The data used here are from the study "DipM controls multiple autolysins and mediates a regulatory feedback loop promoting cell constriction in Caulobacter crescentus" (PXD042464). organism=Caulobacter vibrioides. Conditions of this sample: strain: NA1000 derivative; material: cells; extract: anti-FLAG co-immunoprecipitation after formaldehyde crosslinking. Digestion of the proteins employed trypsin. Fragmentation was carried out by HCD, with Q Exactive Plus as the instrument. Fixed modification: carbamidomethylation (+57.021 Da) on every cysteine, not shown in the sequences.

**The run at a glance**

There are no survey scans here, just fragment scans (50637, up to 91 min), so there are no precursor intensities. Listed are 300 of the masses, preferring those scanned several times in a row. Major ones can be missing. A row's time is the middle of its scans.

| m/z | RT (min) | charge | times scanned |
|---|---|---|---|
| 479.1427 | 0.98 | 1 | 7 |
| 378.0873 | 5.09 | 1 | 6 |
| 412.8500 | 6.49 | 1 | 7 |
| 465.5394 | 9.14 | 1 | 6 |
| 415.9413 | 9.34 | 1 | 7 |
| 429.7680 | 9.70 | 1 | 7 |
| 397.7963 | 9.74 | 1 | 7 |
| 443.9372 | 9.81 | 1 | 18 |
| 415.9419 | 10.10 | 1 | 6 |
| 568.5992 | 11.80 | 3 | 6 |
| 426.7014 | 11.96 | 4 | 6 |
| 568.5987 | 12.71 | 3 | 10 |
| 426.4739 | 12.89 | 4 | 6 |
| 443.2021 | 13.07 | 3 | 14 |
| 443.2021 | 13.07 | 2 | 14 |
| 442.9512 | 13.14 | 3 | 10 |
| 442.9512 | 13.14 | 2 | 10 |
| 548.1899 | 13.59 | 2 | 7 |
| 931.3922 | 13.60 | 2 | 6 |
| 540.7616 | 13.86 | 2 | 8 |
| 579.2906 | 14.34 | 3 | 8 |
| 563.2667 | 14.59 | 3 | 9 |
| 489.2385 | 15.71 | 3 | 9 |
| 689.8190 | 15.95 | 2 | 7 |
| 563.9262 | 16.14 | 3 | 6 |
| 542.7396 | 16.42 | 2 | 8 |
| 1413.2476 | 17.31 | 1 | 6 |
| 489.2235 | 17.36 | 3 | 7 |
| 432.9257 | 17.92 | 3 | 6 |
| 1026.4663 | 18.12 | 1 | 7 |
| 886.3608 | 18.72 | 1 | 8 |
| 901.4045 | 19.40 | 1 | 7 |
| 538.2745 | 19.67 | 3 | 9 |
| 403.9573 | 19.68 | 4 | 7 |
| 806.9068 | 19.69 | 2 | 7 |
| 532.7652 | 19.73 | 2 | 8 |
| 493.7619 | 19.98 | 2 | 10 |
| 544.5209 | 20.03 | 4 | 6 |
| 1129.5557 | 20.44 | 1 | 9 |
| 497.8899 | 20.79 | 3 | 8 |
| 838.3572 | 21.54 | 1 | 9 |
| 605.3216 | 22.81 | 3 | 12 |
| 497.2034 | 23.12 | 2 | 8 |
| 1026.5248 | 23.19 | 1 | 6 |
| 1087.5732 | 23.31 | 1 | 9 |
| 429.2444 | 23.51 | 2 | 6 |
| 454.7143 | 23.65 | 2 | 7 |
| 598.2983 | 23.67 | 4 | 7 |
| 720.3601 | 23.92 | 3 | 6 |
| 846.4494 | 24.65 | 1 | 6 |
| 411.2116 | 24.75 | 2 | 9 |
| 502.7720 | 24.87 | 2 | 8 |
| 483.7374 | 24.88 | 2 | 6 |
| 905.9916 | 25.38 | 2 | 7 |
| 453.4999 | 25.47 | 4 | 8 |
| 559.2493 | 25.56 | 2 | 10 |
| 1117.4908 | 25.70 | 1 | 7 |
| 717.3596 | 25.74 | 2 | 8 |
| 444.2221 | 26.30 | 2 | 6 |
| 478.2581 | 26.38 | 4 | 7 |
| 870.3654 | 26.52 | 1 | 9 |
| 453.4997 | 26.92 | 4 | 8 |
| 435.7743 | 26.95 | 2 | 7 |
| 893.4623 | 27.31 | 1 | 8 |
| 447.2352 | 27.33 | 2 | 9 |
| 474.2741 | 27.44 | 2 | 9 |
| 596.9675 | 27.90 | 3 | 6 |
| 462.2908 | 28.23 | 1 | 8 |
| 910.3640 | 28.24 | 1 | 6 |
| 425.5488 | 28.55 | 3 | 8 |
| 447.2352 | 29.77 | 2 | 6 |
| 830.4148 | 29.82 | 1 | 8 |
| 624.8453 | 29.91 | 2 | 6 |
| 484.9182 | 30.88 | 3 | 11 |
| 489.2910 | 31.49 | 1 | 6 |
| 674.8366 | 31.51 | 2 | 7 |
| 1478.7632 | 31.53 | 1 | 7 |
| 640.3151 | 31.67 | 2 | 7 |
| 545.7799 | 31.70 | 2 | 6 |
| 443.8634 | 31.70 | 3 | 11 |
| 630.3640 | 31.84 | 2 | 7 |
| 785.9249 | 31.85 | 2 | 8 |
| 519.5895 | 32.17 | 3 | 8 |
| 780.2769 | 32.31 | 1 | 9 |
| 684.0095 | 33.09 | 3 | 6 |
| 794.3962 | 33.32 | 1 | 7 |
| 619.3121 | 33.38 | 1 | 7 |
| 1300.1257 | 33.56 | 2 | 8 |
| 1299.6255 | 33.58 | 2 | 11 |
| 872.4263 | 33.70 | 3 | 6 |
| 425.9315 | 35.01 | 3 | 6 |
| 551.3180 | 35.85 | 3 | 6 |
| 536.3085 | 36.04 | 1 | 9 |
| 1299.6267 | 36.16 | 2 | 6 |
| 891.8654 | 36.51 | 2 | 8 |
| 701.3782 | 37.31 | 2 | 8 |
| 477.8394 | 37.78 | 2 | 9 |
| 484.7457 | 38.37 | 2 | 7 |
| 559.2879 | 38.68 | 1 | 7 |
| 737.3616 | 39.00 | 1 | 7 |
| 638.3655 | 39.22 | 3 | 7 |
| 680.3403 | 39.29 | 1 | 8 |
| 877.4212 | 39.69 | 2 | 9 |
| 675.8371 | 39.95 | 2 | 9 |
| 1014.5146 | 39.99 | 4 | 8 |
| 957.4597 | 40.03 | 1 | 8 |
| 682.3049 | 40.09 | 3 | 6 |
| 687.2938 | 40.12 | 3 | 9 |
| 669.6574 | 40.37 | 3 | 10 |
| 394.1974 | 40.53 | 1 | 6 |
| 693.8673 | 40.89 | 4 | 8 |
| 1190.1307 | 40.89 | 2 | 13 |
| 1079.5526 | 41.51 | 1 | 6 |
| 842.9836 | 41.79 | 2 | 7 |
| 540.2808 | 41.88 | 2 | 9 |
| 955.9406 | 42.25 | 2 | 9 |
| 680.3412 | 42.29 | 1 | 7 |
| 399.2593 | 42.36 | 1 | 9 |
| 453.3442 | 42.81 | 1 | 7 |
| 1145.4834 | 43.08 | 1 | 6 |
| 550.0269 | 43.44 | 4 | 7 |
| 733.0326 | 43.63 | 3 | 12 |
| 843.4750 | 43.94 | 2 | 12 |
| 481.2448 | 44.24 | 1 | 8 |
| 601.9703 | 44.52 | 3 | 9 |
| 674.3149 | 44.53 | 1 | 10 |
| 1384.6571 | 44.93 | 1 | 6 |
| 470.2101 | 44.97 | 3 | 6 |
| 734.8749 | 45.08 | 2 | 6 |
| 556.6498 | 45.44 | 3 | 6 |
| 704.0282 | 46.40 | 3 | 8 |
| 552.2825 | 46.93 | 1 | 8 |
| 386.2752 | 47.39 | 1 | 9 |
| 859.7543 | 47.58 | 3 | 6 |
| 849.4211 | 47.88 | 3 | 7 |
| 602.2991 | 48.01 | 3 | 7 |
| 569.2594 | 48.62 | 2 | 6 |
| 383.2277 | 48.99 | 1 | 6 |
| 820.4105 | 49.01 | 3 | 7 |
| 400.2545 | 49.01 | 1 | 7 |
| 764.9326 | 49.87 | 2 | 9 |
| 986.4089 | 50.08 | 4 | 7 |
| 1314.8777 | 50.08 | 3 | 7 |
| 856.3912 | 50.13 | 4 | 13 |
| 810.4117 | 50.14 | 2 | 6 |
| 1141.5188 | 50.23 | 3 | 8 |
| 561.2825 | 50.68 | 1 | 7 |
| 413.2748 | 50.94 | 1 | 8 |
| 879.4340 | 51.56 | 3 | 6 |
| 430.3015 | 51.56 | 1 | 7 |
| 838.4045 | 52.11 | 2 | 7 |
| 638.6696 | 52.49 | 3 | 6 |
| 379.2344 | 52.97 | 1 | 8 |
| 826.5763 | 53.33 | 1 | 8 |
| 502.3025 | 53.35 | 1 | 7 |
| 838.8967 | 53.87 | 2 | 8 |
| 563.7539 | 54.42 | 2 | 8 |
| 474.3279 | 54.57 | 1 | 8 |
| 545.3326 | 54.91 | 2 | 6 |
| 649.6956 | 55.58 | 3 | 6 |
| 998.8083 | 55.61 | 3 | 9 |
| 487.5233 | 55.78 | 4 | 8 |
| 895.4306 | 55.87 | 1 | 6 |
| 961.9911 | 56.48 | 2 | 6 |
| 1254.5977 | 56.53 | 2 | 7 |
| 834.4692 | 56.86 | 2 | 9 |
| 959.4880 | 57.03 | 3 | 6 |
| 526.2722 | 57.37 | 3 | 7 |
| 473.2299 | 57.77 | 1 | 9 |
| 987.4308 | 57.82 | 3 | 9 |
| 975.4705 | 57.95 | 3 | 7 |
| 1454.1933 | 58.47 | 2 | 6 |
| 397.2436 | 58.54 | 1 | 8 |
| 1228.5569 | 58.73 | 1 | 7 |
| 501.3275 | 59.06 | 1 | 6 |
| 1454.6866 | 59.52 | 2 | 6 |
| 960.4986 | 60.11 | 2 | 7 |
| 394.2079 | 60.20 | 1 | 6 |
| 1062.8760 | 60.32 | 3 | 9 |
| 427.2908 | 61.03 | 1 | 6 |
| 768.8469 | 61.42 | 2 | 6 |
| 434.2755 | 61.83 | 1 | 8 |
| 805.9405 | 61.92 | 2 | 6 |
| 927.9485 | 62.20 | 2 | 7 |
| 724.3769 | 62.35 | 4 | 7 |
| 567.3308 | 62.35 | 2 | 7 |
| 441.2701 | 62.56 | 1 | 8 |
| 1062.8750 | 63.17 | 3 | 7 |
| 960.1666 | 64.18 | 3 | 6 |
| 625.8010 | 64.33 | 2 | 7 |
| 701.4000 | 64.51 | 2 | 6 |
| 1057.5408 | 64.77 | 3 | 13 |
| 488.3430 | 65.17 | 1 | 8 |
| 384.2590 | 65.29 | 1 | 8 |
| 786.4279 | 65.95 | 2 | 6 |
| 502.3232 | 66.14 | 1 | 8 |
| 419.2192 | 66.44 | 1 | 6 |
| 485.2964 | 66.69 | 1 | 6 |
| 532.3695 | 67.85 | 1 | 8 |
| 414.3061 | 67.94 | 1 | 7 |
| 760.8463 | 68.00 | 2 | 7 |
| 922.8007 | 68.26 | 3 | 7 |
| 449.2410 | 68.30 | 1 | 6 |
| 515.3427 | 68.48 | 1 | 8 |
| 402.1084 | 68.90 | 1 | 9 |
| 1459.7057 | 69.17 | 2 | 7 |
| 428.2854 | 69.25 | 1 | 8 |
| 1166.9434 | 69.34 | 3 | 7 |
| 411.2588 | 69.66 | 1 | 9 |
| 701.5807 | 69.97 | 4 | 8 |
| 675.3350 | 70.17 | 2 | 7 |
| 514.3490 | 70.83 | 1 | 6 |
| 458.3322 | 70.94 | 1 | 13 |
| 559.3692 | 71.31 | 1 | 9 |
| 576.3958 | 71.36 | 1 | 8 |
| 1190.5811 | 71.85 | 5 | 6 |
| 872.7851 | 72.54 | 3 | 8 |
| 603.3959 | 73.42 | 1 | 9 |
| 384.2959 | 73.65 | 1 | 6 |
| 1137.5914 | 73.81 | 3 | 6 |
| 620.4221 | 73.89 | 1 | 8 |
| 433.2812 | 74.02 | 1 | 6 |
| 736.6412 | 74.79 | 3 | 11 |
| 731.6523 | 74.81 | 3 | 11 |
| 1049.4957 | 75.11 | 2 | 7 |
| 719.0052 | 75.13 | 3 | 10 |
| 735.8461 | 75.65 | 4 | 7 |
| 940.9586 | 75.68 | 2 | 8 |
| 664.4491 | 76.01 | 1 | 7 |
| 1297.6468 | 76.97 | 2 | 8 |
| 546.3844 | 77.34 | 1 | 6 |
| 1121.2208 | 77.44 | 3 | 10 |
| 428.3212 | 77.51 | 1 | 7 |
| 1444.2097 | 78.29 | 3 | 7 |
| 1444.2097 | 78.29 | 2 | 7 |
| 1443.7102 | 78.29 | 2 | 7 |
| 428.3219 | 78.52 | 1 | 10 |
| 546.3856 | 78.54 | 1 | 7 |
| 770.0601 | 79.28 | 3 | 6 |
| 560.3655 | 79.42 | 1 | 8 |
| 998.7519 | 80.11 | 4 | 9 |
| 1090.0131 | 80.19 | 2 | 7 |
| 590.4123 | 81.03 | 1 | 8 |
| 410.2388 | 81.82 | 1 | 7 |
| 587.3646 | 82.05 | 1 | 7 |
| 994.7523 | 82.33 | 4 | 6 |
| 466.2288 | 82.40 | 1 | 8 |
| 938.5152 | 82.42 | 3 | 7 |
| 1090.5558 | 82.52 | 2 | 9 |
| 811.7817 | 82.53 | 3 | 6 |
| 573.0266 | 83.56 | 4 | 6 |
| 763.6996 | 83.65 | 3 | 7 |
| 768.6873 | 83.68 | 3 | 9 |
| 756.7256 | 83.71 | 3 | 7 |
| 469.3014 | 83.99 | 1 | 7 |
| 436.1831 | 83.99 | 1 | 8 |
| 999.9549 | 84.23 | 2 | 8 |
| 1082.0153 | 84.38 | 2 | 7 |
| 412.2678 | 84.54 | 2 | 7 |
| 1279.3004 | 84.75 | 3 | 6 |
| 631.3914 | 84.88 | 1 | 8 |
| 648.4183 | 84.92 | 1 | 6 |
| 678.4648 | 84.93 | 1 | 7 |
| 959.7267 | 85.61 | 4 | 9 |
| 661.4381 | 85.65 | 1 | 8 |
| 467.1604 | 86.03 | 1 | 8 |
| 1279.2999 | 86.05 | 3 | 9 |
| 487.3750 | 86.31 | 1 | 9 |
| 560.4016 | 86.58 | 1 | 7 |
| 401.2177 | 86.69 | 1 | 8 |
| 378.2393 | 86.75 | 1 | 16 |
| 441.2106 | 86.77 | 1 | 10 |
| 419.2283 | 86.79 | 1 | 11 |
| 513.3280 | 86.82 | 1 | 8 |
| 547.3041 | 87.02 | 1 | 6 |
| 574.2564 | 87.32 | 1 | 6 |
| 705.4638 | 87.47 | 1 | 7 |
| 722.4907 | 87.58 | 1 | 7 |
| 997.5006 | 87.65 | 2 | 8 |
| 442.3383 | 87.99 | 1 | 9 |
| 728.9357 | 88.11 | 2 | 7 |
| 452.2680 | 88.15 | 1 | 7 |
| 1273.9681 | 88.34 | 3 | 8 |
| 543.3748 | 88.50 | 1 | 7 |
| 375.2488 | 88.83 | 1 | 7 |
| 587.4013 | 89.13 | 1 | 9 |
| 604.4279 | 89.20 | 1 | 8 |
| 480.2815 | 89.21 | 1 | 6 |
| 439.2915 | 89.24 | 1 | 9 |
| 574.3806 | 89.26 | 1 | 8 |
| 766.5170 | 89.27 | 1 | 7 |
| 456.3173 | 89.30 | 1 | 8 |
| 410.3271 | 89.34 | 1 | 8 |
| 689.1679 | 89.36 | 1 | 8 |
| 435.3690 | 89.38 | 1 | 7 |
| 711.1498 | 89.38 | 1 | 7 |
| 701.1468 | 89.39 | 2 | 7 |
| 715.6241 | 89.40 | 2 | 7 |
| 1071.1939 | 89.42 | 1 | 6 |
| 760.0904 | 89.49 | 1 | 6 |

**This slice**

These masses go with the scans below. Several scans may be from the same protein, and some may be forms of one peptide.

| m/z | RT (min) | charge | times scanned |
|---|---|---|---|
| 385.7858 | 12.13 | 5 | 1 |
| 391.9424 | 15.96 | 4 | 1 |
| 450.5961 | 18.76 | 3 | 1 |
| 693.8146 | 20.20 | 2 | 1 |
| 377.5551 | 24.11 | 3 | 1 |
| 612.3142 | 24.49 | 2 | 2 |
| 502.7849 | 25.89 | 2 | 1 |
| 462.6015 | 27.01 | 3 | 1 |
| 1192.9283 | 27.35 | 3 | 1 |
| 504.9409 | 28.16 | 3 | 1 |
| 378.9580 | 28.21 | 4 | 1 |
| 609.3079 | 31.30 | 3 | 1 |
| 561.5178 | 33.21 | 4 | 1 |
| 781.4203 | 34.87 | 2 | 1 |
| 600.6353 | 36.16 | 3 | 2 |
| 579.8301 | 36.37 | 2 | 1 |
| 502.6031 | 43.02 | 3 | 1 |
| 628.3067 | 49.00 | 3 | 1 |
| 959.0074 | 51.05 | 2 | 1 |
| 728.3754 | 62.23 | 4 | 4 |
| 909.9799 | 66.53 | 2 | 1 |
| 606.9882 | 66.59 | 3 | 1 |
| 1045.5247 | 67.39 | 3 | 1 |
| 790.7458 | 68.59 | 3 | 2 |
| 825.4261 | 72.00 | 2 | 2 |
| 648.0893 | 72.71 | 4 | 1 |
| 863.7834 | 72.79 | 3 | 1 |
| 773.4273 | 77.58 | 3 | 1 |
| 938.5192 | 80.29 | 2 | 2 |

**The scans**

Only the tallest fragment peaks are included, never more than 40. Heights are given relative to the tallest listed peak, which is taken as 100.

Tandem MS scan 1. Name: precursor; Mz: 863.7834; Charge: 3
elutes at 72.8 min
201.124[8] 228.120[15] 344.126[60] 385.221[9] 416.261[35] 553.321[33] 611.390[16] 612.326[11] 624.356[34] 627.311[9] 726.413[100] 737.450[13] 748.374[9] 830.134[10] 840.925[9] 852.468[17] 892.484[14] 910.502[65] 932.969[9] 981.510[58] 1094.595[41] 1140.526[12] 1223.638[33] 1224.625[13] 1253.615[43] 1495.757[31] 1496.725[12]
Assignment: RLDLLDPSPMDIEIEDIAHGLAR [near certain]
Protein: HD family metal-dependent phosphohydrolase (CCNA_03892, A0A0H3ICY6)
Fragment annotation: 416.261 (y(4)+) | 553.321 (y(5)+) | 624.356 (y(6)+) | 737.450 (y(7)+) | 852.468 (y(8)+) | 981.510 (y(9)+) | 1094.595 (y(10)+) | 1223.638 (y(11)+) | 612.326 (y(11)++) | 385.221 (b(3)+) | 611.390 (b(5)+) | 726.413 (b(6)+) | 910.502 (b(8)+) | 1253.615 (b(11)+) | 627.311 (b(11)++) | 1495.757 (b(13)+) | 748.374 (b(13)++) | 892.484 (b(8)-H2O+) | 344.126 (PMD internal)

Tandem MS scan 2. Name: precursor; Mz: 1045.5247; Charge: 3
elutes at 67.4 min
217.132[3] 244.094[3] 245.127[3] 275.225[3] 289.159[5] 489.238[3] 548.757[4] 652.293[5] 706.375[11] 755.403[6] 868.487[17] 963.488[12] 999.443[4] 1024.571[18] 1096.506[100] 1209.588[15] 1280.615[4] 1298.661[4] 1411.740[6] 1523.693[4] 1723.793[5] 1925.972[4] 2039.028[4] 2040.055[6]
Assignment: RLELNEIGVCNLSLDQAIPFEAYAENR [near certain]
Protein: Multifunctional fusion protein (cysC, A0A0H3C9Q7)
Fragment annotation: 289.159 (y(2)+) | 489.238 (y(4)+) | 245.127 (y(4)++) | 652.293 (y(5)+) | 999.443 (y(8)+) | 1096.506 (y(9)+) | 548.757 (y(9)++) | 1209.588 (y(10)+) | 1280.615 (y(11)+) | 1523.693 (y(13)+) | 755.403 (b(6)+) | 868.487 (b(7)+) | 1024.571 (b(9)+) | 1298.661 (b(11)+) | 1411.740 (b(12)+) | 706.375 (b(12)++) | 1925.972 (b(17)+) | 963.488 (b(17)++) | 2039.028 (b(18)+) | 244.094 (NE internal)

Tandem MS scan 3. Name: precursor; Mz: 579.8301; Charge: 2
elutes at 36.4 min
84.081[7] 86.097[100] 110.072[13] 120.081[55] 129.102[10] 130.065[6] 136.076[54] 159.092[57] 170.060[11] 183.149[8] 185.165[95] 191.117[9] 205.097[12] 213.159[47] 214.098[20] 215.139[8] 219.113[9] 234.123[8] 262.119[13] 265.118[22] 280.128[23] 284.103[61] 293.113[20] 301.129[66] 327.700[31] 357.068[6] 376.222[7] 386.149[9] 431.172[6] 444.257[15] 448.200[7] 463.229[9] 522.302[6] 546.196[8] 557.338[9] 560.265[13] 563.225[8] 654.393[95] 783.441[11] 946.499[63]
Assignment: LVYEPLTARP [near certain]
Protein: 2'-deoxycytidine 5'-triphosphate deaminase (CCNA_02320, A0A0H3C8S3)
Fragment annotation: 444.257 (y(4)+) | 557.338 (y(5)+) | 654.393 (y(6)+) | 327.700 (y(6)++) | 783.441 (y(7)+) | 946.499 (y(8)+) | 213.159 (b(2)+) | 376.222 (b(3)+) | 522.302 (b(9)++) | 185.165 (a(2)+) | 215.139 (LT internal) | 265.118 (YE-CO internal) | 293.113 (YE internal) | 86.097 (imm. L/I) | 136.076 (imm. Y)

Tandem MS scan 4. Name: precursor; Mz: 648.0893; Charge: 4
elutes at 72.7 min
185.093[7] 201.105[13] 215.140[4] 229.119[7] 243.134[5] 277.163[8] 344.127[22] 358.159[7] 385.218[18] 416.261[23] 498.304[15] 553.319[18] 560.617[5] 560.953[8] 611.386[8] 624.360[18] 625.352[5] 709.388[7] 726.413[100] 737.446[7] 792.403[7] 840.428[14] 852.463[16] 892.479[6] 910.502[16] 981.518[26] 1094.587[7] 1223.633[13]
Same neutral mass as scan 1, at another charge and at about the same time. Shared peaks include scan 1's y(4)+, y(5)+, y(6)+, y(7)+, y(8)+, y(9)+, y(10)+ and y(11)+.
Assignment: RLDLLDPSPMDIEIEDIAHGLAR [near certain]
Protein: HD family metal-dependent phosphohydrolase (CCNA_03892, A0A0H3ICY6)
Fragment annotation: 416.261 (y(4)+) | 553.319 (y(5)+) | 277.163 (y(5)++) | 624.360 (y(6)+) | 737.446 (y(7)+) | 852.463 (y(8)+) | 981.518 (y(9)+) | 1094.587 (y(10)+) | 1223.633 (y(11)+) | 840.428 (y(15)++) | 560.617 (y(15)+++) | 385.218 (b(3)+) | 498.304 (b(4)+) | 611.386 (b(5)+) | 726.413 (b(6)+) | 910.502 (b(8)+) | 709.388 (b(6)-NH3+) | 892.479 (b(8)-H2O+) | 185.093 (PS internal) | 215.140 (IE-CO internal) | 229.119 (LD internal) | 243.134 (IE internal) | 344.127 (PMD internal) | 358.159 (DIE internal) | 560.953 (y(15)+++ isotope)

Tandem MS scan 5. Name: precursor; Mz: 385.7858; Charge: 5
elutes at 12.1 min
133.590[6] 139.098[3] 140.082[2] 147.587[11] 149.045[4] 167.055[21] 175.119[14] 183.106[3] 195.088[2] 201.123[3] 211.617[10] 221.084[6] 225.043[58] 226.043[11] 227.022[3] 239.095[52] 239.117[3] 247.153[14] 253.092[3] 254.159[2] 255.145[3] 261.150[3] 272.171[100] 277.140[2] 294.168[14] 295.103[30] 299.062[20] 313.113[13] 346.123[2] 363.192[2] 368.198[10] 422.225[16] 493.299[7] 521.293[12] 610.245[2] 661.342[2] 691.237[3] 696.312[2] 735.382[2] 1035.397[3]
Assignment: RHAGVVDLDHEDGHDPR [near certain]
Protein: 2'-deoxycytidine 5'-triphosphate deaminase (CCNA_02320, A0A0H3C8S3)
Fragment annotation: 175.119 (y(1)+) | 272.171 (y(2)+) | 696.312 (y(6)+) | 294.168 (b(2)+) | 147.587 (b(2)++) | 183.106 (b(3)++) | 422.225 (b(4)+) | 211.617 (b(4)++) | 521.293 (b(5)+) | 261.150 (b(5)++) | 735.382 (b(7)+) | 368.198 (b(7)++) | 254.159 (y(2)-H2O+) | 255.145 (y(2)-NH3+) | 277.140 (b(2)-NH3+) | 493.299 (a(5)+) | 195.088 (GH internal) | 253.092 (DH internal)

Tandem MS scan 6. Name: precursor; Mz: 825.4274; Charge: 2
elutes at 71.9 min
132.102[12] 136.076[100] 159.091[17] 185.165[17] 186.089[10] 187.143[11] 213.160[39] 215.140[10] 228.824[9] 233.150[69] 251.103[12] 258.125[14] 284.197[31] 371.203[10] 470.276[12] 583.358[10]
Assignment: IVAWLEGQEIDYTI [very likely]
Protein: Multifunctional fusion protein (cysC, A0A0H3C9Q7)
Fragment annotation: 132.102 (y(1)+) | 233.150 (y(2)+) | 213.160 (b(2)+) | 284.197 (b(3)+) | 470.276 (b(4)+) | 583.358 (b(5)+) | 215.140 (y(2)-H2O+) | 185.165 (a(2)+) | 186.089 (GQ internal) | 258.125 (AW internal) | 136.076 (imm. Y) | 159.091 (imm. W)

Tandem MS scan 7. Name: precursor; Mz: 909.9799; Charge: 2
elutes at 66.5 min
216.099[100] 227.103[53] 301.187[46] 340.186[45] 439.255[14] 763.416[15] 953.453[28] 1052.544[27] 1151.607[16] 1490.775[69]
Assignment: SAGLPELVVDSAAAYVEK [very likely]
Protein: protein O-GlcNAc transferase (CCNA_01164, A0A0H3C799)
Fragment annotation: 953.453 (y(9)+) | 1052.544 (y(10)+) | 1151.607 (y(11)+) | 1490.775 (y(14)+) | 216.099 (b(3)+) | 227.103 (PE internal) | 340.186 (LPE internal) | 439.255 (PELV internal)

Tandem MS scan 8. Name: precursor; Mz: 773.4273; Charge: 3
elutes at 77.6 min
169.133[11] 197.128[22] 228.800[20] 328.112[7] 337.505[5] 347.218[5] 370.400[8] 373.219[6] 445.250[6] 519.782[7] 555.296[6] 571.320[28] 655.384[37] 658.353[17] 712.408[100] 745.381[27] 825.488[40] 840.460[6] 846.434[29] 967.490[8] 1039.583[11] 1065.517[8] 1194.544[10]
Assignment: LKDAPDDLVAAAVDVLGPIAQAR [very likely]
Protein: Thiamine-phosphate synthase (thiE, A0A0H3CD41)
Fragment annotation: 445.250 (y(4)+) | 655.384 (y(6)+) | 712.408 (y(7)+) | 825.488 (y(8)+) | 1039.583 (y(10)+) | 519.782 (b(10)++) | 555.296 (b(11)++) | 328.112 (PDD internal)
Probable co-eluting peptide: GIPVIVATQMLESMTSSPTPTR, 3+, precursor 772.74. Ions: 373.219 (y(3)+) | 571.320 (y(5)+) | 658.353 (y(6)+) | 745.381 (y(7)+) | 846.434 (y(8)+)

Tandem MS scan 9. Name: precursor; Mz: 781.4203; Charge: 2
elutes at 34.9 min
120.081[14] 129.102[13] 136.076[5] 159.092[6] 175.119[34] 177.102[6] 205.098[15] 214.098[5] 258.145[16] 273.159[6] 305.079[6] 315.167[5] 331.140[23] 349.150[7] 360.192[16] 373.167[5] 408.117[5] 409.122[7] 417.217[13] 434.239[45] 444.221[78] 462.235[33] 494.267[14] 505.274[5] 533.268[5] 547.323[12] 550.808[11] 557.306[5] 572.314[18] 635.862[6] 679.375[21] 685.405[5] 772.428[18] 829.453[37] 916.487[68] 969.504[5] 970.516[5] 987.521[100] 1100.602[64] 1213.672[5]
Assignment: GFSGLIASGSIKPGDR [near certain]
Protein: Multifunctional fusion protein (cysC, A0A0H3C9Q7)
Fragment annotation: 175.119 (y(1)+) | 444.221 (y(4)+) | 572.314 (y(5)+) | 685.405 (y(6)+) | 772.428 (y(7)+) | 829.453 (y(8)+) | 916.487 (y(9)+) | 987.521 (y(10)+) | 494.267 (y(10)++) | 1100.602 (y(11)+) | 550.808 (y(11)++) | 1213.672 (y(12)+) | 635.862 (y(13)++) | 679.375 (y(14)++) | 205.098 (b(2)+) | 349.150 (b(4)+) | 462.235 (b(5)+) | 969.504 (y(10)-H2O+) | 331.140 (b(4)-H2O+) | 557.306 (b(6)-H2O+) | 177.102 (a(2)+) | 434.239 (a(5)+) | 258.145 (SGL internal) | 120.081 (imm. F) | 970.516 (y(10)-H2O+ isotope)

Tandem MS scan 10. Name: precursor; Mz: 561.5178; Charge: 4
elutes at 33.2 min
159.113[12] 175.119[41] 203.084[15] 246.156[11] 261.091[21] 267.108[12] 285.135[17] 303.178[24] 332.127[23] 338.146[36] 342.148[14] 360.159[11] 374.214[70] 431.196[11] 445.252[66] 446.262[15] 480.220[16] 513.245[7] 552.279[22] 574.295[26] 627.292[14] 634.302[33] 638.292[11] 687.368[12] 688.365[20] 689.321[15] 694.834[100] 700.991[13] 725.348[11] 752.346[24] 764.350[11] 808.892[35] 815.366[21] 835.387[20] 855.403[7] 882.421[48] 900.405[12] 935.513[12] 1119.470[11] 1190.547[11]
Assignment: AAAEHFIDIRPMSDDEAAQR [near certain]
Protein: protein O-GlcNAc transferase (CCNA_01164, A0A0H3C799)
Fragment annotation: 175.119 (y(1)+) | 303.178 (y(2)+) | 374.214 (y(3)+) | 445.252 (y(4)+) | 574.295 (y(5)+) | 689.321 (y(6)+) | 1119.470 (y(10)+) | 638.292 (y(11)++) | 694.834 (y(12)++) | 752.346 (y(13)++) | 808.892 (y(14)++) | 882.421 (y(15)++) | 634.302 (y(16)+++) | 700.991 (y(18)+++) | 480.220 (b(5)+) | 627.292 (b(6)+) | 855.403 (b(8)+) | 835.387 (b(15)++) | 267.108 (EH internal) | 285.135 (HF internal) | 338.146 (AEH internal) | 513.245 (HFID internal)

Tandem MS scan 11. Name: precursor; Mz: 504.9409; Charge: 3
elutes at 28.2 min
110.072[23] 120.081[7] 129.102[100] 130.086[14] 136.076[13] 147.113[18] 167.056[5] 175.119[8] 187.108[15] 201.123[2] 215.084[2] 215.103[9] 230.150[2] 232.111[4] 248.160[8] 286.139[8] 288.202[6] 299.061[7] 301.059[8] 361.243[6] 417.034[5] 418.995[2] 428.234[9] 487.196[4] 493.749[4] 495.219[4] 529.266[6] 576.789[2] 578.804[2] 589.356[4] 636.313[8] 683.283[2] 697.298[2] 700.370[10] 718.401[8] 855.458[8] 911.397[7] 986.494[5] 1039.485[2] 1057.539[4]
Assignment: LKDVAMHELDLTK [near certain]
Protein: 2'-deoxycytidine 5'-triphosphate deaminase (CCNA_02320, A0A0H3C8S3)
Fragment annotation: 147.113 (y(1)+) | 248.160 (y(2)+) | 361.243 (y(3)+) | 589.356 (y(5)+) | 718.401 (y(6)+) | 855.458 (y(7)+) | 428.234 (y(7)++) | 986.494 (y(8)+) | 493.749 (y(8)++) | 1057.539 (y(9)+) | 529.266 (y(9)++) | 578.804 (y(10)++) | 636.313 (y(11)++) | 700.370 (y(12)++) | 576.789 (b(10)++) | 129.102 (y(1)-H2O+) | 130.086 (y(1)-NH3+) | 230.150 (y(2)-H2O+) | 286.139 (DVA internal) | 495.219 (HELD internal) | 110.072 (imm. H)

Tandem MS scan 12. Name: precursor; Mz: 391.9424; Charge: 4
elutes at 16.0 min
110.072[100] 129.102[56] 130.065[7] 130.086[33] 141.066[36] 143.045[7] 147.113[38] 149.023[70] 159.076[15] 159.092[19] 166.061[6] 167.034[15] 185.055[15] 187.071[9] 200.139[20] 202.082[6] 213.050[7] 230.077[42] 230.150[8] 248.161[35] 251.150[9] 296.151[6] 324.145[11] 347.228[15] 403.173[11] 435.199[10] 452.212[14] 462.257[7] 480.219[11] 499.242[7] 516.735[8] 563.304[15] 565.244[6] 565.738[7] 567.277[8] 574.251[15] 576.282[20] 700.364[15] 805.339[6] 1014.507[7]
Assignment: ADNIHWQHTDVTK [near certain]
Protein: Multifunctional fusion protein (cysC, A0A0H3C9Q7)
Fragment annotation: 147.113 (y(1)+) | 248.161 (y(2)+) | 347.228 (y(3)+) | 462.257 (y(4)+) | 563.304 (y(5)+) | 700.364 (y(6)+) | 1014.507 (y(8)+) | 576.282 (y(9)++) | 187.071 (b(2)+) | 129.102 (y(1)-H2O+) | 130.086 (y(1)-NH3+) | 230.150 (y(2)-H2O+) | 499.242 (y(8)-NH3++) | 567.277 (y(9)-H2O++) | 159.076 (a(2)+) | 202.082 (DN-CO internal) | 230.077 (DN internal) | 251.150 (IH internal) | 296.151 (HW-CO internal) | 324.145 (HW internal) | 480.219 (DNIH internal) | 110.072 (imm. H) | 159.092 (imm. W)

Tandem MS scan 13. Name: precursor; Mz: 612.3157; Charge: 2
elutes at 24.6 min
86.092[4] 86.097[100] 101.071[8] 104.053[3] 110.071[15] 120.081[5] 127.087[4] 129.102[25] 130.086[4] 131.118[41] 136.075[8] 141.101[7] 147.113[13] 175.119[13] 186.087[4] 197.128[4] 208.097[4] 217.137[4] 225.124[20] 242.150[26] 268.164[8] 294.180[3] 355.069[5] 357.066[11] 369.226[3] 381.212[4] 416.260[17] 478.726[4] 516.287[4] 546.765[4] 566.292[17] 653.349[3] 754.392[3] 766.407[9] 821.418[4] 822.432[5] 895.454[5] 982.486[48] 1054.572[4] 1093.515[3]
Assignment: LQSESLGQSFK [near certain]
Protein: Large ribosomal subunit protein bL28 (rpmB, B8H0R5)
Fragment annotation: 147.113 (y(1)+) | 294.180 (y(2)+) | 381.212 (y(3)+) | 566.292 (y(5)+) | 766.407 (y(7)+) | 895.454 (y(8)+) | 982.486 (y(9)+) | 242.150 (b(2)+) | 129.102 (y(1)-H2O+) | 130.086 (y(1)-NH3+) | 1093.515 (y(10)-NH3+) | 546.765 (y(10)-H2O++) | 225.124 (b(2)-NH3+) | 186.087 (GQ internal) | 86.097 (imm. L/I) | 101.071 (imm. Q) | 120.081 (imm. F)

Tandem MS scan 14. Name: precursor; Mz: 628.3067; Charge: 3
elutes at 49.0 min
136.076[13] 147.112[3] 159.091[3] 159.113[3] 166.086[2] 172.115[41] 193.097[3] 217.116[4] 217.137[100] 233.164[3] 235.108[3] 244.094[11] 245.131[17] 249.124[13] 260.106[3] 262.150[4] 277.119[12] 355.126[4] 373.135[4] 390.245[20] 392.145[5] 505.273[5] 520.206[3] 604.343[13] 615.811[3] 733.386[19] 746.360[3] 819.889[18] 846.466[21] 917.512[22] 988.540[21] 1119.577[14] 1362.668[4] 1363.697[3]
Assignment: MIFEDQMAALEVDSRK [near certain]
Protein: Multifunctional fusion protein (cysC, A0A0H3C9Q7)
Fragment annotation: 147.112 (y(1)+) | 390.245 (y(3)+) | 505.273 (y(4)+) | 604.343 (y(5)+) | 733.386 (y(6)+) | 846.466 (y(7)+) | 917.512 (y(8)+) | 988.540 (y(9)+) | 1119.577 (y(10)+) | 1362.668 (y(12)+) | 746.360 (y(13)++) | 819.889 (y(14)++) | 245.131 (b(2)+) | 615.811 (y(11)-NH3++) | 217.137 (a(2)+) | 244.094 (DQ internal) | 249.124 (FE-CO internal) | 260.106 (QM internal) | 277.119 (FE internal) | 355.126 (EDQ-H2O internal) | 373.135 (EDQ internal) | 392.145 (FED internal) | 520.206 (FEDQ internal)

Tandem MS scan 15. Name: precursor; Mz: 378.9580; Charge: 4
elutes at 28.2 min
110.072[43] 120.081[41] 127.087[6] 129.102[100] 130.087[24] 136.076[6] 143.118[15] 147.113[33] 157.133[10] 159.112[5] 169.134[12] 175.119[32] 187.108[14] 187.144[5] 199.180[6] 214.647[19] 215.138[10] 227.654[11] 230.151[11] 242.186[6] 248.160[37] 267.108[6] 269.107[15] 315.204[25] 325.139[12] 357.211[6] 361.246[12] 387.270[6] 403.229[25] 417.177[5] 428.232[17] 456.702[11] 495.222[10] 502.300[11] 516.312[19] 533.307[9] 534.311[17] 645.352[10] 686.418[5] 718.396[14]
The same neutral mass as scan 11, in a different charge state and at about the same time. Shared peaks include scan 11's y(1)+, y(2)+, y(3)+, y(6)+ and y(7)++.
Assignment: LKDVAMHELDLTK [near certain]
Protein: 2'-deoxycytidine 5'-triphosphate deaminase (CCNA_02320, A0A0H3C8S3)
Fragment annotation: 147.113 (y(1)+) | 248.160 (y(2)+) | 361.246 (y(3)+) | 718.396 (y(6)+) | 428.232 (y(7)++) | 242.186 (b(2)+) | 357.211 (b(3)+) | 129.102 (y(1)-H2O+) | 130.087 (y(1)-NH3+) | 230.151 (y(2)-H2O+) | 417.177 (DVAM internal) | 495.222 (HELD internal) | 110.072 (imm. H)

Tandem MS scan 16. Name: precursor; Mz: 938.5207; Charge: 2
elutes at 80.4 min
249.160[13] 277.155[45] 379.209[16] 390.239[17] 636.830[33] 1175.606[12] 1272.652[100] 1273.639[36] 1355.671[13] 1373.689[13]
Assignment: LYLITPPALTDLADFGR [very likely]
Protein: Thiamine-phosphate synthase (thiE, A0A0H3CD41)
Fragment annotation: 379.209 (y(3)+) | 1175.606 (y(11)+) | 1272.652 (y(12)+) | 636.830 (y(12)++) | 277.155 (b(2)+) | 390.239 (b(3)+) | 249.160 (a(2)+)

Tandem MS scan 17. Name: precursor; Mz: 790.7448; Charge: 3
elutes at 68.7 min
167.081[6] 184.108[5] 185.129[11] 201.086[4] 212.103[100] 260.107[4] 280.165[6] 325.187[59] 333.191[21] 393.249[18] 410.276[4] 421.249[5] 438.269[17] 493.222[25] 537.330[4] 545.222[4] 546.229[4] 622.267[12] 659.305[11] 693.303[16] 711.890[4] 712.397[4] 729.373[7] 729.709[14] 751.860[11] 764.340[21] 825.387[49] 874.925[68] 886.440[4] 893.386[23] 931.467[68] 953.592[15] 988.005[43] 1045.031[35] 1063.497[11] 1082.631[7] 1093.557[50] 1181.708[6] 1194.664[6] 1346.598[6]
Assignment: AIPNLLVFRPADAVEAAECWK [near certain]
Protein: Transketolase (CCNA_03735, A0A0H3CFS6)
Fragment annotation: 333.191 (y(2)+) | 493.222 (y(3)+) | 622.267 (y(4)+) | 693.303 (y(5)+) | 764.340 (y(6)+) | 893.386 (y(7)+) | 1063.497 (y(9)+) | 1346.598 (y(12)+) | 751.860 (y(13)++) | 825.387 (y(14)++) | 874.925 (y(15)++) | 931.467 (y(16)++) | 988.005 (y(17)++) | 1045.031 (y(18)++) | 1093.557 (y(19)++) | 729.373 (y(19)+++) | 185.129 (b(2)+) | 184.108 (PN-CO internal) | 201.086 (EA internal) | 212.103 (PN internal) | 325.187 (IPN internal) | 438.269 (IPNL internal) | 729.709 (y(19)+++ isotope)

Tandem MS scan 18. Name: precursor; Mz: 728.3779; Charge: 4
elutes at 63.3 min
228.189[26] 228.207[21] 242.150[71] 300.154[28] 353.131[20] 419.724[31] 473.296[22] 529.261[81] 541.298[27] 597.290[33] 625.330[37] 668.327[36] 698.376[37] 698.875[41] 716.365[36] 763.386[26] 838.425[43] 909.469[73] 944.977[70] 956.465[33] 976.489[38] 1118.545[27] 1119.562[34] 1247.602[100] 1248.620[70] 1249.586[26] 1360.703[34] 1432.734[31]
Assignment: IQPAEGLEAIGATDLAIEAATENEEVKK [very likely]
Protein: 3-hydroxybutyryl-CoA dehydrogenase (CCNA_00752, A0A0H3C7Q1)
Fragment annotation: 976.489 (y(8)+) | 1247.602 (y(11)+) | 1360.703 (y(12)+) | 716.365 (y(13)++) | 944.977 (y(18)++) | 242.150 (b(2)+) | 838.425 (b(8)+) | 909.469 (b(9)+) | 300.154 (EGL internal) | 597.290 (PAEGLE internal)

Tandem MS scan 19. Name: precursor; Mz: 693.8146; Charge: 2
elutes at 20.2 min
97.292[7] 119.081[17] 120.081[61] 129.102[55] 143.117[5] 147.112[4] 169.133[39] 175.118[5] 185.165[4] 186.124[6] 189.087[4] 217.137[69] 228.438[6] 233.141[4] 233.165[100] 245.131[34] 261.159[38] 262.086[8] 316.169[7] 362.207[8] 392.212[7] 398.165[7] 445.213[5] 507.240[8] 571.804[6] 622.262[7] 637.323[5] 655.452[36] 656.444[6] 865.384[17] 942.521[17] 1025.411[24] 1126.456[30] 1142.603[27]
Assignment: FITCGSVDDGKST [near certain]
Protein: Multifunctional fusion protein (cysC, A0A0H3C9Q7)
Fragment annotation: 392.212 (y(4)+) | 507.240 (y(5)+) | 622.262 (y(6)+) | 865.384 (y(9)+) | 1025.411 (y(10)+) | 1126.456 (y(11)+) | 261.159 (b(2)+) | 362.207 (b(3)+) | 189.087 (y(2)-H2O+) | 233.165 (a(2)+) | 186.124 (GK internal) | 262.086 (TC internal) | 120.081 (imm. F)

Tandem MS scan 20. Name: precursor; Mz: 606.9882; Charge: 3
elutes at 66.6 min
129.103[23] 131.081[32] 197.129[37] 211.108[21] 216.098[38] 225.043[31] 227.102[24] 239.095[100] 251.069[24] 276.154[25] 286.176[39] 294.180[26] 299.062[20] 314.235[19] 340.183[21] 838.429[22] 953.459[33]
Assignment: SAGLPELVVDSAAAYVEK [toss-up]
Protein: protein O-GlcNAc transferase (CCNA_01164, A0A0H3C799), if the peptide is right
Fragment annotation: 276.154 (y(2)+) | 838.429 (y(8)+) | 953.459 (y(9)+) | 216.098 (b(3)+) | 129.103 (y(1)-H2O+) | 131.081 (a(2)+)

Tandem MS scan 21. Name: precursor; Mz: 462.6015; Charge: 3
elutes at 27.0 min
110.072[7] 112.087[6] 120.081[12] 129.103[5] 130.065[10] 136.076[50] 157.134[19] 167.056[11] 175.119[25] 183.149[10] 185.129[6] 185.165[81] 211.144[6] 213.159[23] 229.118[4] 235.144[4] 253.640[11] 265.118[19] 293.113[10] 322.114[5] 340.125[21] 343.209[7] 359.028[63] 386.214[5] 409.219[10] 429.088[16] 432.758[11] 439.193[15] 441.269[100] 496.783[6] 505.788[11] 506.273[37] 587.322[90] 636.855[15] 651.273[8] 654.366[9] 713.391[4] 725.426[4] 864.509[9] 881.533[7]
Against scan 3, this peptide measures about 227.14 Da heavier. The peaks in common include that scan's b(2)+. Shifted by that mass, divided by the ion's charge: that scan's y(6)+ to 881.533 (y(8)+ here), y(6)++ to 441.269 (y(8)++ here).
Assignment: LVYEPLTARPAR [near certain]
Protein: 2'-deoxycytidine 5'-triphosphate deaminase (CCNA_02320, A0A0H3C8S3)
Fragment annotation: 175.119 (y(1)+) | 343.209 (y(3)+) | 881.533 (y(8)+) | 441.269 (y(8)++) | 505.788 (y(9)++) | 587.322 (y(10)++) | 636.855 (y(11)++) | 213.159 (b(2)+) | 654.366 (y(6)-NH3+) | 864.509 (y(8)-NH3+) | 432.758 (y(8)-NH3++) | 496.783 (y(9)-H2O++) | 185.165 (a(2)+) | 183.149 (PL-CO internal) | 211.144 (PL internal) | 265.118 (YE-CO internal) | 293.113 (YE internal) | 112.087 (imm. R-NH3) | 136.076 (imm. Y)

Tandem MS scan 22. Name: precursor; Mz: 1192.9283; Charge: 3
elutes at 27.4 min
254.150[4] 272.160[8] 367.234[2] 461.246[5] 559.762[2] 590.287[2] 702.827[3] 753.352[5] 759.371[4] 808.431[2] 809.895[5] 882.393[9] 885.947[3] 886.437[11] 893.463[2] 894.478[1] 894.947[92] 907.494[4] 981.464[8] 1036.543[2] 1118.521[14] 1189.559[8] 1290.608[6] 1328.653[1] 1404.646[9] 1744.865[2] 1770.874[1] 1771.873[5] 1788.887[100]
Assignment: LADLFLDTTPYGAHTTASDALWMAVPVLTWSGR [toss-up]
Protein: protein O-GlcNAc transferase (CCNA_01164, A0A0H3C799), if the peptide is right
Fragment annotation: 1788.887 (b(17)+) | 894.947 (b(17)++) | 1771.873 (y(16)-NH3+) | 886.437 (y(16)-NH3++) | 1770.874 (b(17)-H2O+) | 885.947 (b(17)-H2O++) | 272.160 (a(3)+) | 367.234 (AVPV internal)

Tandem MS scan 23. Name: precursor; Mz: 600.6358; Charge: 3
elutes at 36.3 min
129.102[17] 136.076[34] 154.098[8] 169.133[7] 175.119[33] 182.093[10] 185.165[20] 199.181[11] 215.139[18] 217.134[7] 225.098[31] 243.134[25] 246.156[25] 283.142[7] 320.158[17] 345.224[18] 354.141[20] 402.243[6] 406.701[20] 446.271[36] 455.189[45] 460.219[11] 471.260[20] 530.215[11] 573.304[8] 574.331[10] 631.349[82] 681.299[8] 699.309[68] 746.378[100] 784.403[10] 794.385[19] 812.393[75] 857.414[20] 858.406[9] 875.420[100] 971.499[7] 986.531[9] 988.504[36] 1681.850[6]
Assignment: SHETPFLLEDGQTVAR [near certain]
Protein: 2'-deoxycytidine 5'-triphosphate deaminase (CCNA_02320, A0A0H3C8S3)
Fragment annotation: 175.119 (y(1)+) | 246.156 (y(2)+) | 345.224 (y(3)+) | 446.271 (y(4)+) | 574.331 (y(5)+) | 631.349 (y(6)+) | 746.378 (y(7)+) | 875.420 (y(8)+) | 988.504 (y(9)+) | 225.098 (b(2)+) | 354.141 (b(3)+) | 455.189 (b(4)+) | 699.309 (b(6)+) | 812.393 (b(7)+) | 406.701 (b(7)++) | 857.414 (y(8)-H2O+) | 681.299 (b(6)-H2O+) | 794.385 (b(7)-H2O+) | 784.403 (a(7)+) | 215.139 (LE-CO internal) | 243.134 (LE internal)

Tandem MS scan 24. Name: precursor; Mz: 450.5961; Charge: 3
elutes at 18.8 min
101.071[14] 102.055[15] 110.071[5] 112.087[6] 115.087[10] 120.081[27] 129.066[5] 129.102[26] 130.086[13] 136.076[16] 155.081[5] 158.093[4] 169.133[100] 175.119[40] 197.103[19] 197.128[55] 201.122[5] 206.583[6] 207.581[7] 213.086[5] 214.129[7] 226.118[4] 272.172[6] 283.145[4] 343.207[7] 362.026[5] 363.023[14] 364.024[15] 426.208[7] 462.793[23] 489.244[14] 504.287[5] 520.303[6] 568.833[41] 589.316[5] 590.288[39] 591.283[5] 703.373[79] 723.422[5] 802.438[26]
Assignment: GRPDLAGAIRPAR [very likely]
Protein: Protein NO VEIN C-terminal domain-containing protein (CCNA_01081, A0A0H3C6F8)
Fragment annotation: 175.119 (y(1)+) | 343.207 (y(3)+) | 462.793 (y(9)++) | 520.303 (y(10)++) | 568.833 (y(11)++) | 214.129 (b(2)+) | 426.208 (b(4)+) | 504.287 (b(10)++) | 158.093 (y(1)-NH3+) | 723.422 (y(7)-NH3+) | 197.103 (b(2)-NH3+) | 112.087 (imm. R-NH3)

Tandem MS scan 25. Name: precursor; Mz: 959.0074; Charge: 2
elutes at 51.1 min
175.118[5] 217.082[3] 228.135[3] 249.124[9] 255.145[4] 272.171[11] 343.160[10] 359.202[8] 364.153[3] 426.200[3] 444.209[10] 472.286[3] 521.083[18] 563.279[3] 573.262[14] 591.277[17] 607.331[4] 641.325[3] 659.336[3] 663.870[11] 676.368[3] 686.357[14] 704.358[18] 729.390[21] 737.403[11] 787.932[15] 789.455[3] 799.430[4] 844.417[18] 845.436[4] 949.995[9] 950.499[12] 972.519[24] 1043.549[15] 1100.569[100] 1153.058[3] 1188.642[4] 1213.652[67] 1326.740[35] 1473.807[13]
Assignment: GGLDTFLLGAKDEQLSPR [near certain]
Protein: Large ribosomal subunit protein bL28 (rpmB, B8H0R5)
Fragment annotation: 175.118 (y(1)+) | 272.171 (y(2)+) | 359.202 (y(3)+) | 472.286 (y(4)+) | 729.390 (y(6)+) | 844.417 (y(7)+) | 972.519 (y(8)+) | 1043.549 (y(9)+) | 1100.569 (y(10)+) | 1213.652 (y(11)+) | 607.331 (y(11)++) | 1326.740 (y(12)+) | 663.870 (y(12)++) | 1473.807 (y(13)+) | 737.403 (y(13)++) | 787.932 (y(14)++) | 845.436 (y(15)++) | 228.135 (b(3)+) | 343.160 (b(4)+) | 444.209 (b(5)+) | 591.277 (b(6)+) | 704.358 (b(7)+) | 1188.642 (b(12)+) | 659.336 (b(13)++) | 255.145 (y(2)-NH3+) | 426.200 (b(5)-H2O+) | 573.262 (b(6)-H2O+) | 686.357 (b(7)-H2O+) | 799.430 (b(8)-H2O+) | 563.279 (a(6)+) | 676.368 (a(7)+) | 949.995 (precursor-H2O++) | 950.499 (precursor-NH3++) | 217.082 (DT internal) | 249.124 (TF internal) | 364.153 (DTF internal)

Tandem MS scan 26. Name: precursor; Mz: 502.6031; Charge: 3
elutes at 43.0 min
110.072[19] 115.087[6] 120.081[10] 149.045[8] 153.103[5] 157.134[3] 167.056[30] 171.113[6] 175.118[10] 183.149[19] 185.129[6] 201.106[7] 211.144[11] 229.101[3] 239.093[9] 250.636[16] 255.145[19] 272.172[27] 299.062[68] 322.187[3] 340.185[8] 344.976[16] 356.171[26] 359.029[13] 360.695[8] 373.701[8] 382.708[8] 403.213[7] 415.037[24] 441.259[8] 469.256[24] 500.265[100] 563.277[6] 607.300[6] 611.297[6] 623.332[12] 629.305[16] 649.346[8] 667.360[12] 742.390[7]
Assignment: FAHLPTPLEPMPR [near certain]
Protein: D-cysteine desulfhydrase (CCNA_02112, A0A0H3CB47)
Fragment annotation: 175.118 (y(1)+) | 272.172 (y(2)+) | 403.213 (y(3)+) | 500.265 (y(4)+) | 250.636 (y(4)++) | 629.305 (y(5)+) | 742.390 (y(6)+) | 356.171 (b(3)+) | 469.256 (b(4)+) | 667.360 (b(6)+) | 382.708 (b(7)++) | 255.145 (y(2)-NH3+) | 611.297 (y(5)-H2O+) | 649.346 (b(6)-H2O+) | 373.701 (b(7)-H2O++) | 441.259 (a(4)+) | 183.149 (LP-CO internal) | 201.106 (PM-CO internal) | 211.144 (LP internal) | 229.101 (PM internal) | 322.187 (AHL internal) | 340.185 (PLE internal) | 110.072 (imm. H) | 120.081 (imm. F)

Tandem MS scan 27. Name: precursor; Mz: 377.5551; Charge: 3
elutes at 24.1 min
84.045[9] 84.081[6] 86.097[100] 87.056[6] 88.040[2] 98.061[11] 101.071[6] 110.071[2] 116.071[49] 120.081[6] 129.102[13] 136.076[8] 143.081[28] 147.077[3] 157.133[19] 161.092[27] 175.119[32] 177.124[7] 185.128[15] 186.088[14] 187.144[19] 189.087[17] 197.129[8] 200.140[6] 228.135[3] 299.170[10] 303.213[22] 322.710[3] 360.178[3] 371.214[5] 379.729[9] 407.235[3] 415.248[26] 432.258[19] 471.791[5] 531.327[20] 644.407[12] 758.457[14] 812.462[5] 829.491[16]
Assignment: STIANLVEKR [near certain]
Protein: Multifunctional fusion protein (cysC, A0A0H3C9Q7)
Fragment annotation: 175.119 (y(1)+) | 303.213 (y(2)+) | 432.258 (y(3)+) | 531.327 (y(4)+) | 644.407 (y(5)+) | 322.710 (y(5)++) | 758.457 (y(6)+) | 379.729 (y(6)++) | 829.491 (y(7)+) | 415.248 (y(7)++) | 471.791 (y(8)++) | 189.087 (b(2)+) | 371.214 (y(6)-NH3++) | 812.462 (y(7)-NH3+) | 161.092 (a(2)+) | 157.133 (IA-CO internal) | 185.128 (IA internal) | 186.088 (AN internal) | 200.140 (NL-CO internal) | 228.135 (NL internal) | 299.170 (IAN internal) | 84.045 (imm. E-H2O) | 84.081 (imm. K-NH3) | 86.097 (imm. L/I) | 87.056 (imm. N)

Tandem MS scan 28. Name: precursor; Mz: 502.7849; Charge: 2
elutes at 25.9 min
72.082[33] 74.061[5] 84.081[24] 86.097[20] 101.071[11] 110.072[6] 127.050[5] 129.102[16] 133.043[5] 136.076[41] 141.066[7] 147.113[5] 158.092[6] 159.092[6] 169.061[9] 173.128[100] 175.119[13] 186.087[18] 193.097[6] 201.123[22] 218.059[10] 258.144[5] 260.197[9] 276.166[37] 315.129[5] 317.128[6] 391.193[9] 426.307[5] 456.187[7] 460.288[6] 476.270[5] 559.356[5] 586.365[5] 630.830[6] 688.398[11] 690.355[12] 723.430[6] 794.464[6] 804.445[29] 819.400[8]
Assignment: TVGASITDIK [near certain]
Protein: Multifunctional fusion protein (cysC, A0A0H3C9Q7)
Fragment annotation: 147.113 (y(1)+) | 260.197 (y(2)+) | 476.270 (y(4)+) | 804.445 (y(8)+) | 201.123 (b(2)+) | 258.144 (b(3)+) | 129.102 (y(1)-H2O+) | 74.061 (a(1)+) | 173.128 (a(2)+) | 72.082 (imm. V) | 84.081 (imm. K-NH3) | 86.097 (imm. L/I)
Probable co-eluting peptide: ANEWLDTR, 2+, precursor 502.74. Ions: 175.119 (y(1)+) | 186.087 (b(2)+) | 276.166 (y(2)+) | 315.129 (b(3)+) | 391.193 (y(3)+) | 690.355 (y(5)+) | 819.400 (y(6)+)

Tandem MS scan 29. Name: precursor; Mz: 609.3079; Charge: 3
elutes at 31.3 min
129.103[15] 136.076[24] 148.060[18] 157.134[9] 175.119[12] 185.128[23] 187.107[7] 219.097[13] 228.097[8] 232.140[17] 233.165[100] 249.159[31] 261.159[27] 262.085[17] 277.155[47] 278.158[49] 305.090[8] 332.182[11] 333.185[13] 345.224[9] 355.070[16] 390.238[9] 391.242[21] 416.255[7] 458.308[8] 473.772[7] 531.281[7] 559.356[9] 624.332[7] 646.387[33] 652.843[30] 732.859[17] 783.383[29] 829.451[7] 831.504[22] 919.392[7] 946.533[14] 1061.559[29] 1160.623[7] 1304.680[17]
Compared with scan 19, the neutral mass is about 439.29 Da heavier. Shared peaks include that scan's b(2)+. Shifted by that mass: that scan's y(4)+ to 831.504 (y(8)+ here), y(5)+ to 946.533 (y(9)+ here), y(6)+ to 1061.559 (y(10)+ here), y(9)+ to 1304.680 (y(13)+ here).
Assignment: FITCGSVDDGKSTLIGR [near certain]
Protein: Multifunctional fusion protein (cysC, A0A0H3C9Q7)
Fragment annotation: 175.119 (y(1)+) | 232.140 (y(2)+) | 345.224 (y(3)+) | 458.308 (y(4)+) | 559.356 (y(5)+) | 646.387 (y(6)+) | 831.504 (y(8)+) | 416.255 (y(8)++) | 946.533 (y(9)+) | 473.772 (y(9)++) | 1061.559 (y(10)+) | 531.281 (y(10)++) | 1160.623 (y(11)+) | 624.332 (y(12)++) | 1304.680 (y(13)+) | 652.843 (y(13)++) | 732.859 (y(14)++) | 783.383 (y(15)++) | 261.159 (b(2)+) | 233.165 (a(2)+) | 187.107 (SV internal) | 262.085 (TC internal) | 305.090 (CGS internal)

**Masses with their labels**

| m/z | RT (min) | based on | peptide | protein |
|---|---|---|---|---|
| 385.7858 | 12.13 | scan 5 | RHAGVVDLDHEDGHDPR | 2'-deoxycytidine 5'-triphosphate deaminase (A0A0H3C8S3) |
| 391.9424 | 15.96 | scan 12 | ADNIHWQHTDVTK | cysC |
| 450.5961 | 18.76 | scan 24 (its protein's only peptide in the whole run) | GRPDLAGAIRPAR | Protein NO VEIN C-terminal domain-containing protein (A0A0H3C6F8) (rests on one peptide) |
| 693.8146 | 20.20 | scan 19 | FITCGSVDDGKST | cysC |
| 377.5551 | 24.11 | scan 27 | STIANLVEKR | cysC |
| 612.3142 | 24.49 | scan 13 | LQSESLGQSFK | rpmB |
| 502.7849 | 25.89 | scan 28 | TVGASITDIK | cysC |
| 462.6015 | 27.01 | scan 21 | LVYEPLTARPAR | 2'-deoxycytidine 5'-triphosphate deaminase (A0A0H3C8S3) |
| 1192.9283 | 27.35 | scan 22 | LADLFLDTTPYGAHTTASDALWMAVPVLTWSGR (only a guess) | protein O-GlcNAc transferase (A0A0H3C799), if the peptide is right |
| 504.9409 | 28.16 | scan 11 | LKDVAMHELDLTK | 2'-deoxycytidine 5'-triphosphate deaminase (A0A0H3C8S3) |
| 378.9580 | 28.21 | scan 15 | LKDVAMHELDLTK | 2'-deoxycytidine 5'-triphosphate deaminase (A0A0H3C8S3) |
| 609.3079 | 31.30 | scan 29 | FITCGSVDDGKSTLIGR | cysC |
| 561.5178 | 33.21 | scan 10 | AAAEHFIDIRPMSDDEAAQR | protein O-GlcNAc transferase (A0A0H3C799) |
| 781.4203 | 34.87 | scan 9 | GFSGLIASGSIKPGDR | cysC |
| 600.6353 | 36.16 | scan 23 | SHETPFLLEDGQTVAR | 2'-deoxycytidine 5'-triphosphate deaminase (A0A0H3C8S3) |
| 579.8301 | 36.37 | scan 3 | LVYEPLTARP | 2'-deoxycytidine 5'-triphosphate deaminase (A0A0H3C8S3) |
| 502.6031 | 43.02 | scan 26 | FAHLPTPLEPMPR | D-cysteine desulfhydrase (A0A0H3CB47) |
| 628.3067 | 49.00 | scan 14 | MIFEDQMAALEVDSRK | cysC |
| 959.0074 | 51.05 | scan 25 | GGLDTFLLGAKDEQLSPR | rpmB |
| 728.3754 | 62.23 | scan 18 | IQPAEGLEAIGATDLAIEAATENEEVKK | 3-hydroxybutyryl-CoA dehydrogenase (A0A0H3C7Q1) |
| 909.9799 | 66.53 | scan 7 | SAGLPELVVDSAAAYVEK | protein O-GlcNAc transferase (A0A0H3C799) |
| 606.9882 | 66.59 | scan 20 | SAGLPELVVDSAAAYVEK (uncertain) | protein O-GlcNAc transferase (A0A0H3C799), if the peptide is right |
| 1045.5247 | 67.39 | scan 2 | RLELNEIGVCNLSLDQAIPFEAYAENR | cysC |
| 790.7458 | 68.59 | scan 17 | AIPNLLVFRPADAVEAAECWK | Transketolase (A0A0H3CFS6) |
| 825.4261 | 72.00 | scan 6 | IVAWLEGQEIDYTI | cysC |
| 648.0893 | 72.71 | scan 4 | RLDLLDPSPMDIEIEDIAHGLAR | HD family metal-dependent phosphohydrolase (A0A0H3ICY6) |
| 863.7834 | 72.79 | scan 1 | RLDLLDPSPMDIEIEDIAHGLAR | HD family metal-dependent phosphohydrolase (A0A0H3ICY6) |
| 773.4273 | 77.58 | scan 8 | LKDAPDDLVAAAVDVLGPIAQAR | thiE |
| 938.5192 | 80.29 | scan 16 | LYLITPPALTDLADFGR | thiE |

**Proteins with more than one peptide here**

- Scans 2, 6, 9, 12, 14, 19, 27, 28 and 29: 9 peptides of Multifunctional fusion protein (cysC, A0A0H3C9Q7). These scans cover residues 27-43, 50-65, 258-273, 359-368, 383-409, 437-449, 474-483 and 622-635 of its 635 residues.
- Scans 3, 5, 11, 15, 21 and 23: 5 peptides of 2'-deoxycytidine 5'-triphosphate deaminase (CCNA_02320, A0A0H3C8S3). These scans cover residues 67-79, 195-211 and 290-317 of its 341 residues.
- Scans 7 and 10: 2 peptides of protein O-GlcNAc transferase (CCNA_01164, A0A0H3C799). These scans cover residues 302-321 and 542-559 of its 672 residues. Scans 20 and 22 may belong here too.
- Scans 8 and 16: 2 peptides of Thiamine-phosphate synthase (thiE, A0A0H3CD41). These scans cover residues 7-23 and 41-63 of its 214 residues.
- Scans 13 and 25: 2 peptides of Large ribosomal subunit protein bL28 (rpmB, B8H0R5). These scans cover residues 38-48 and 63-80 of its 99 residues.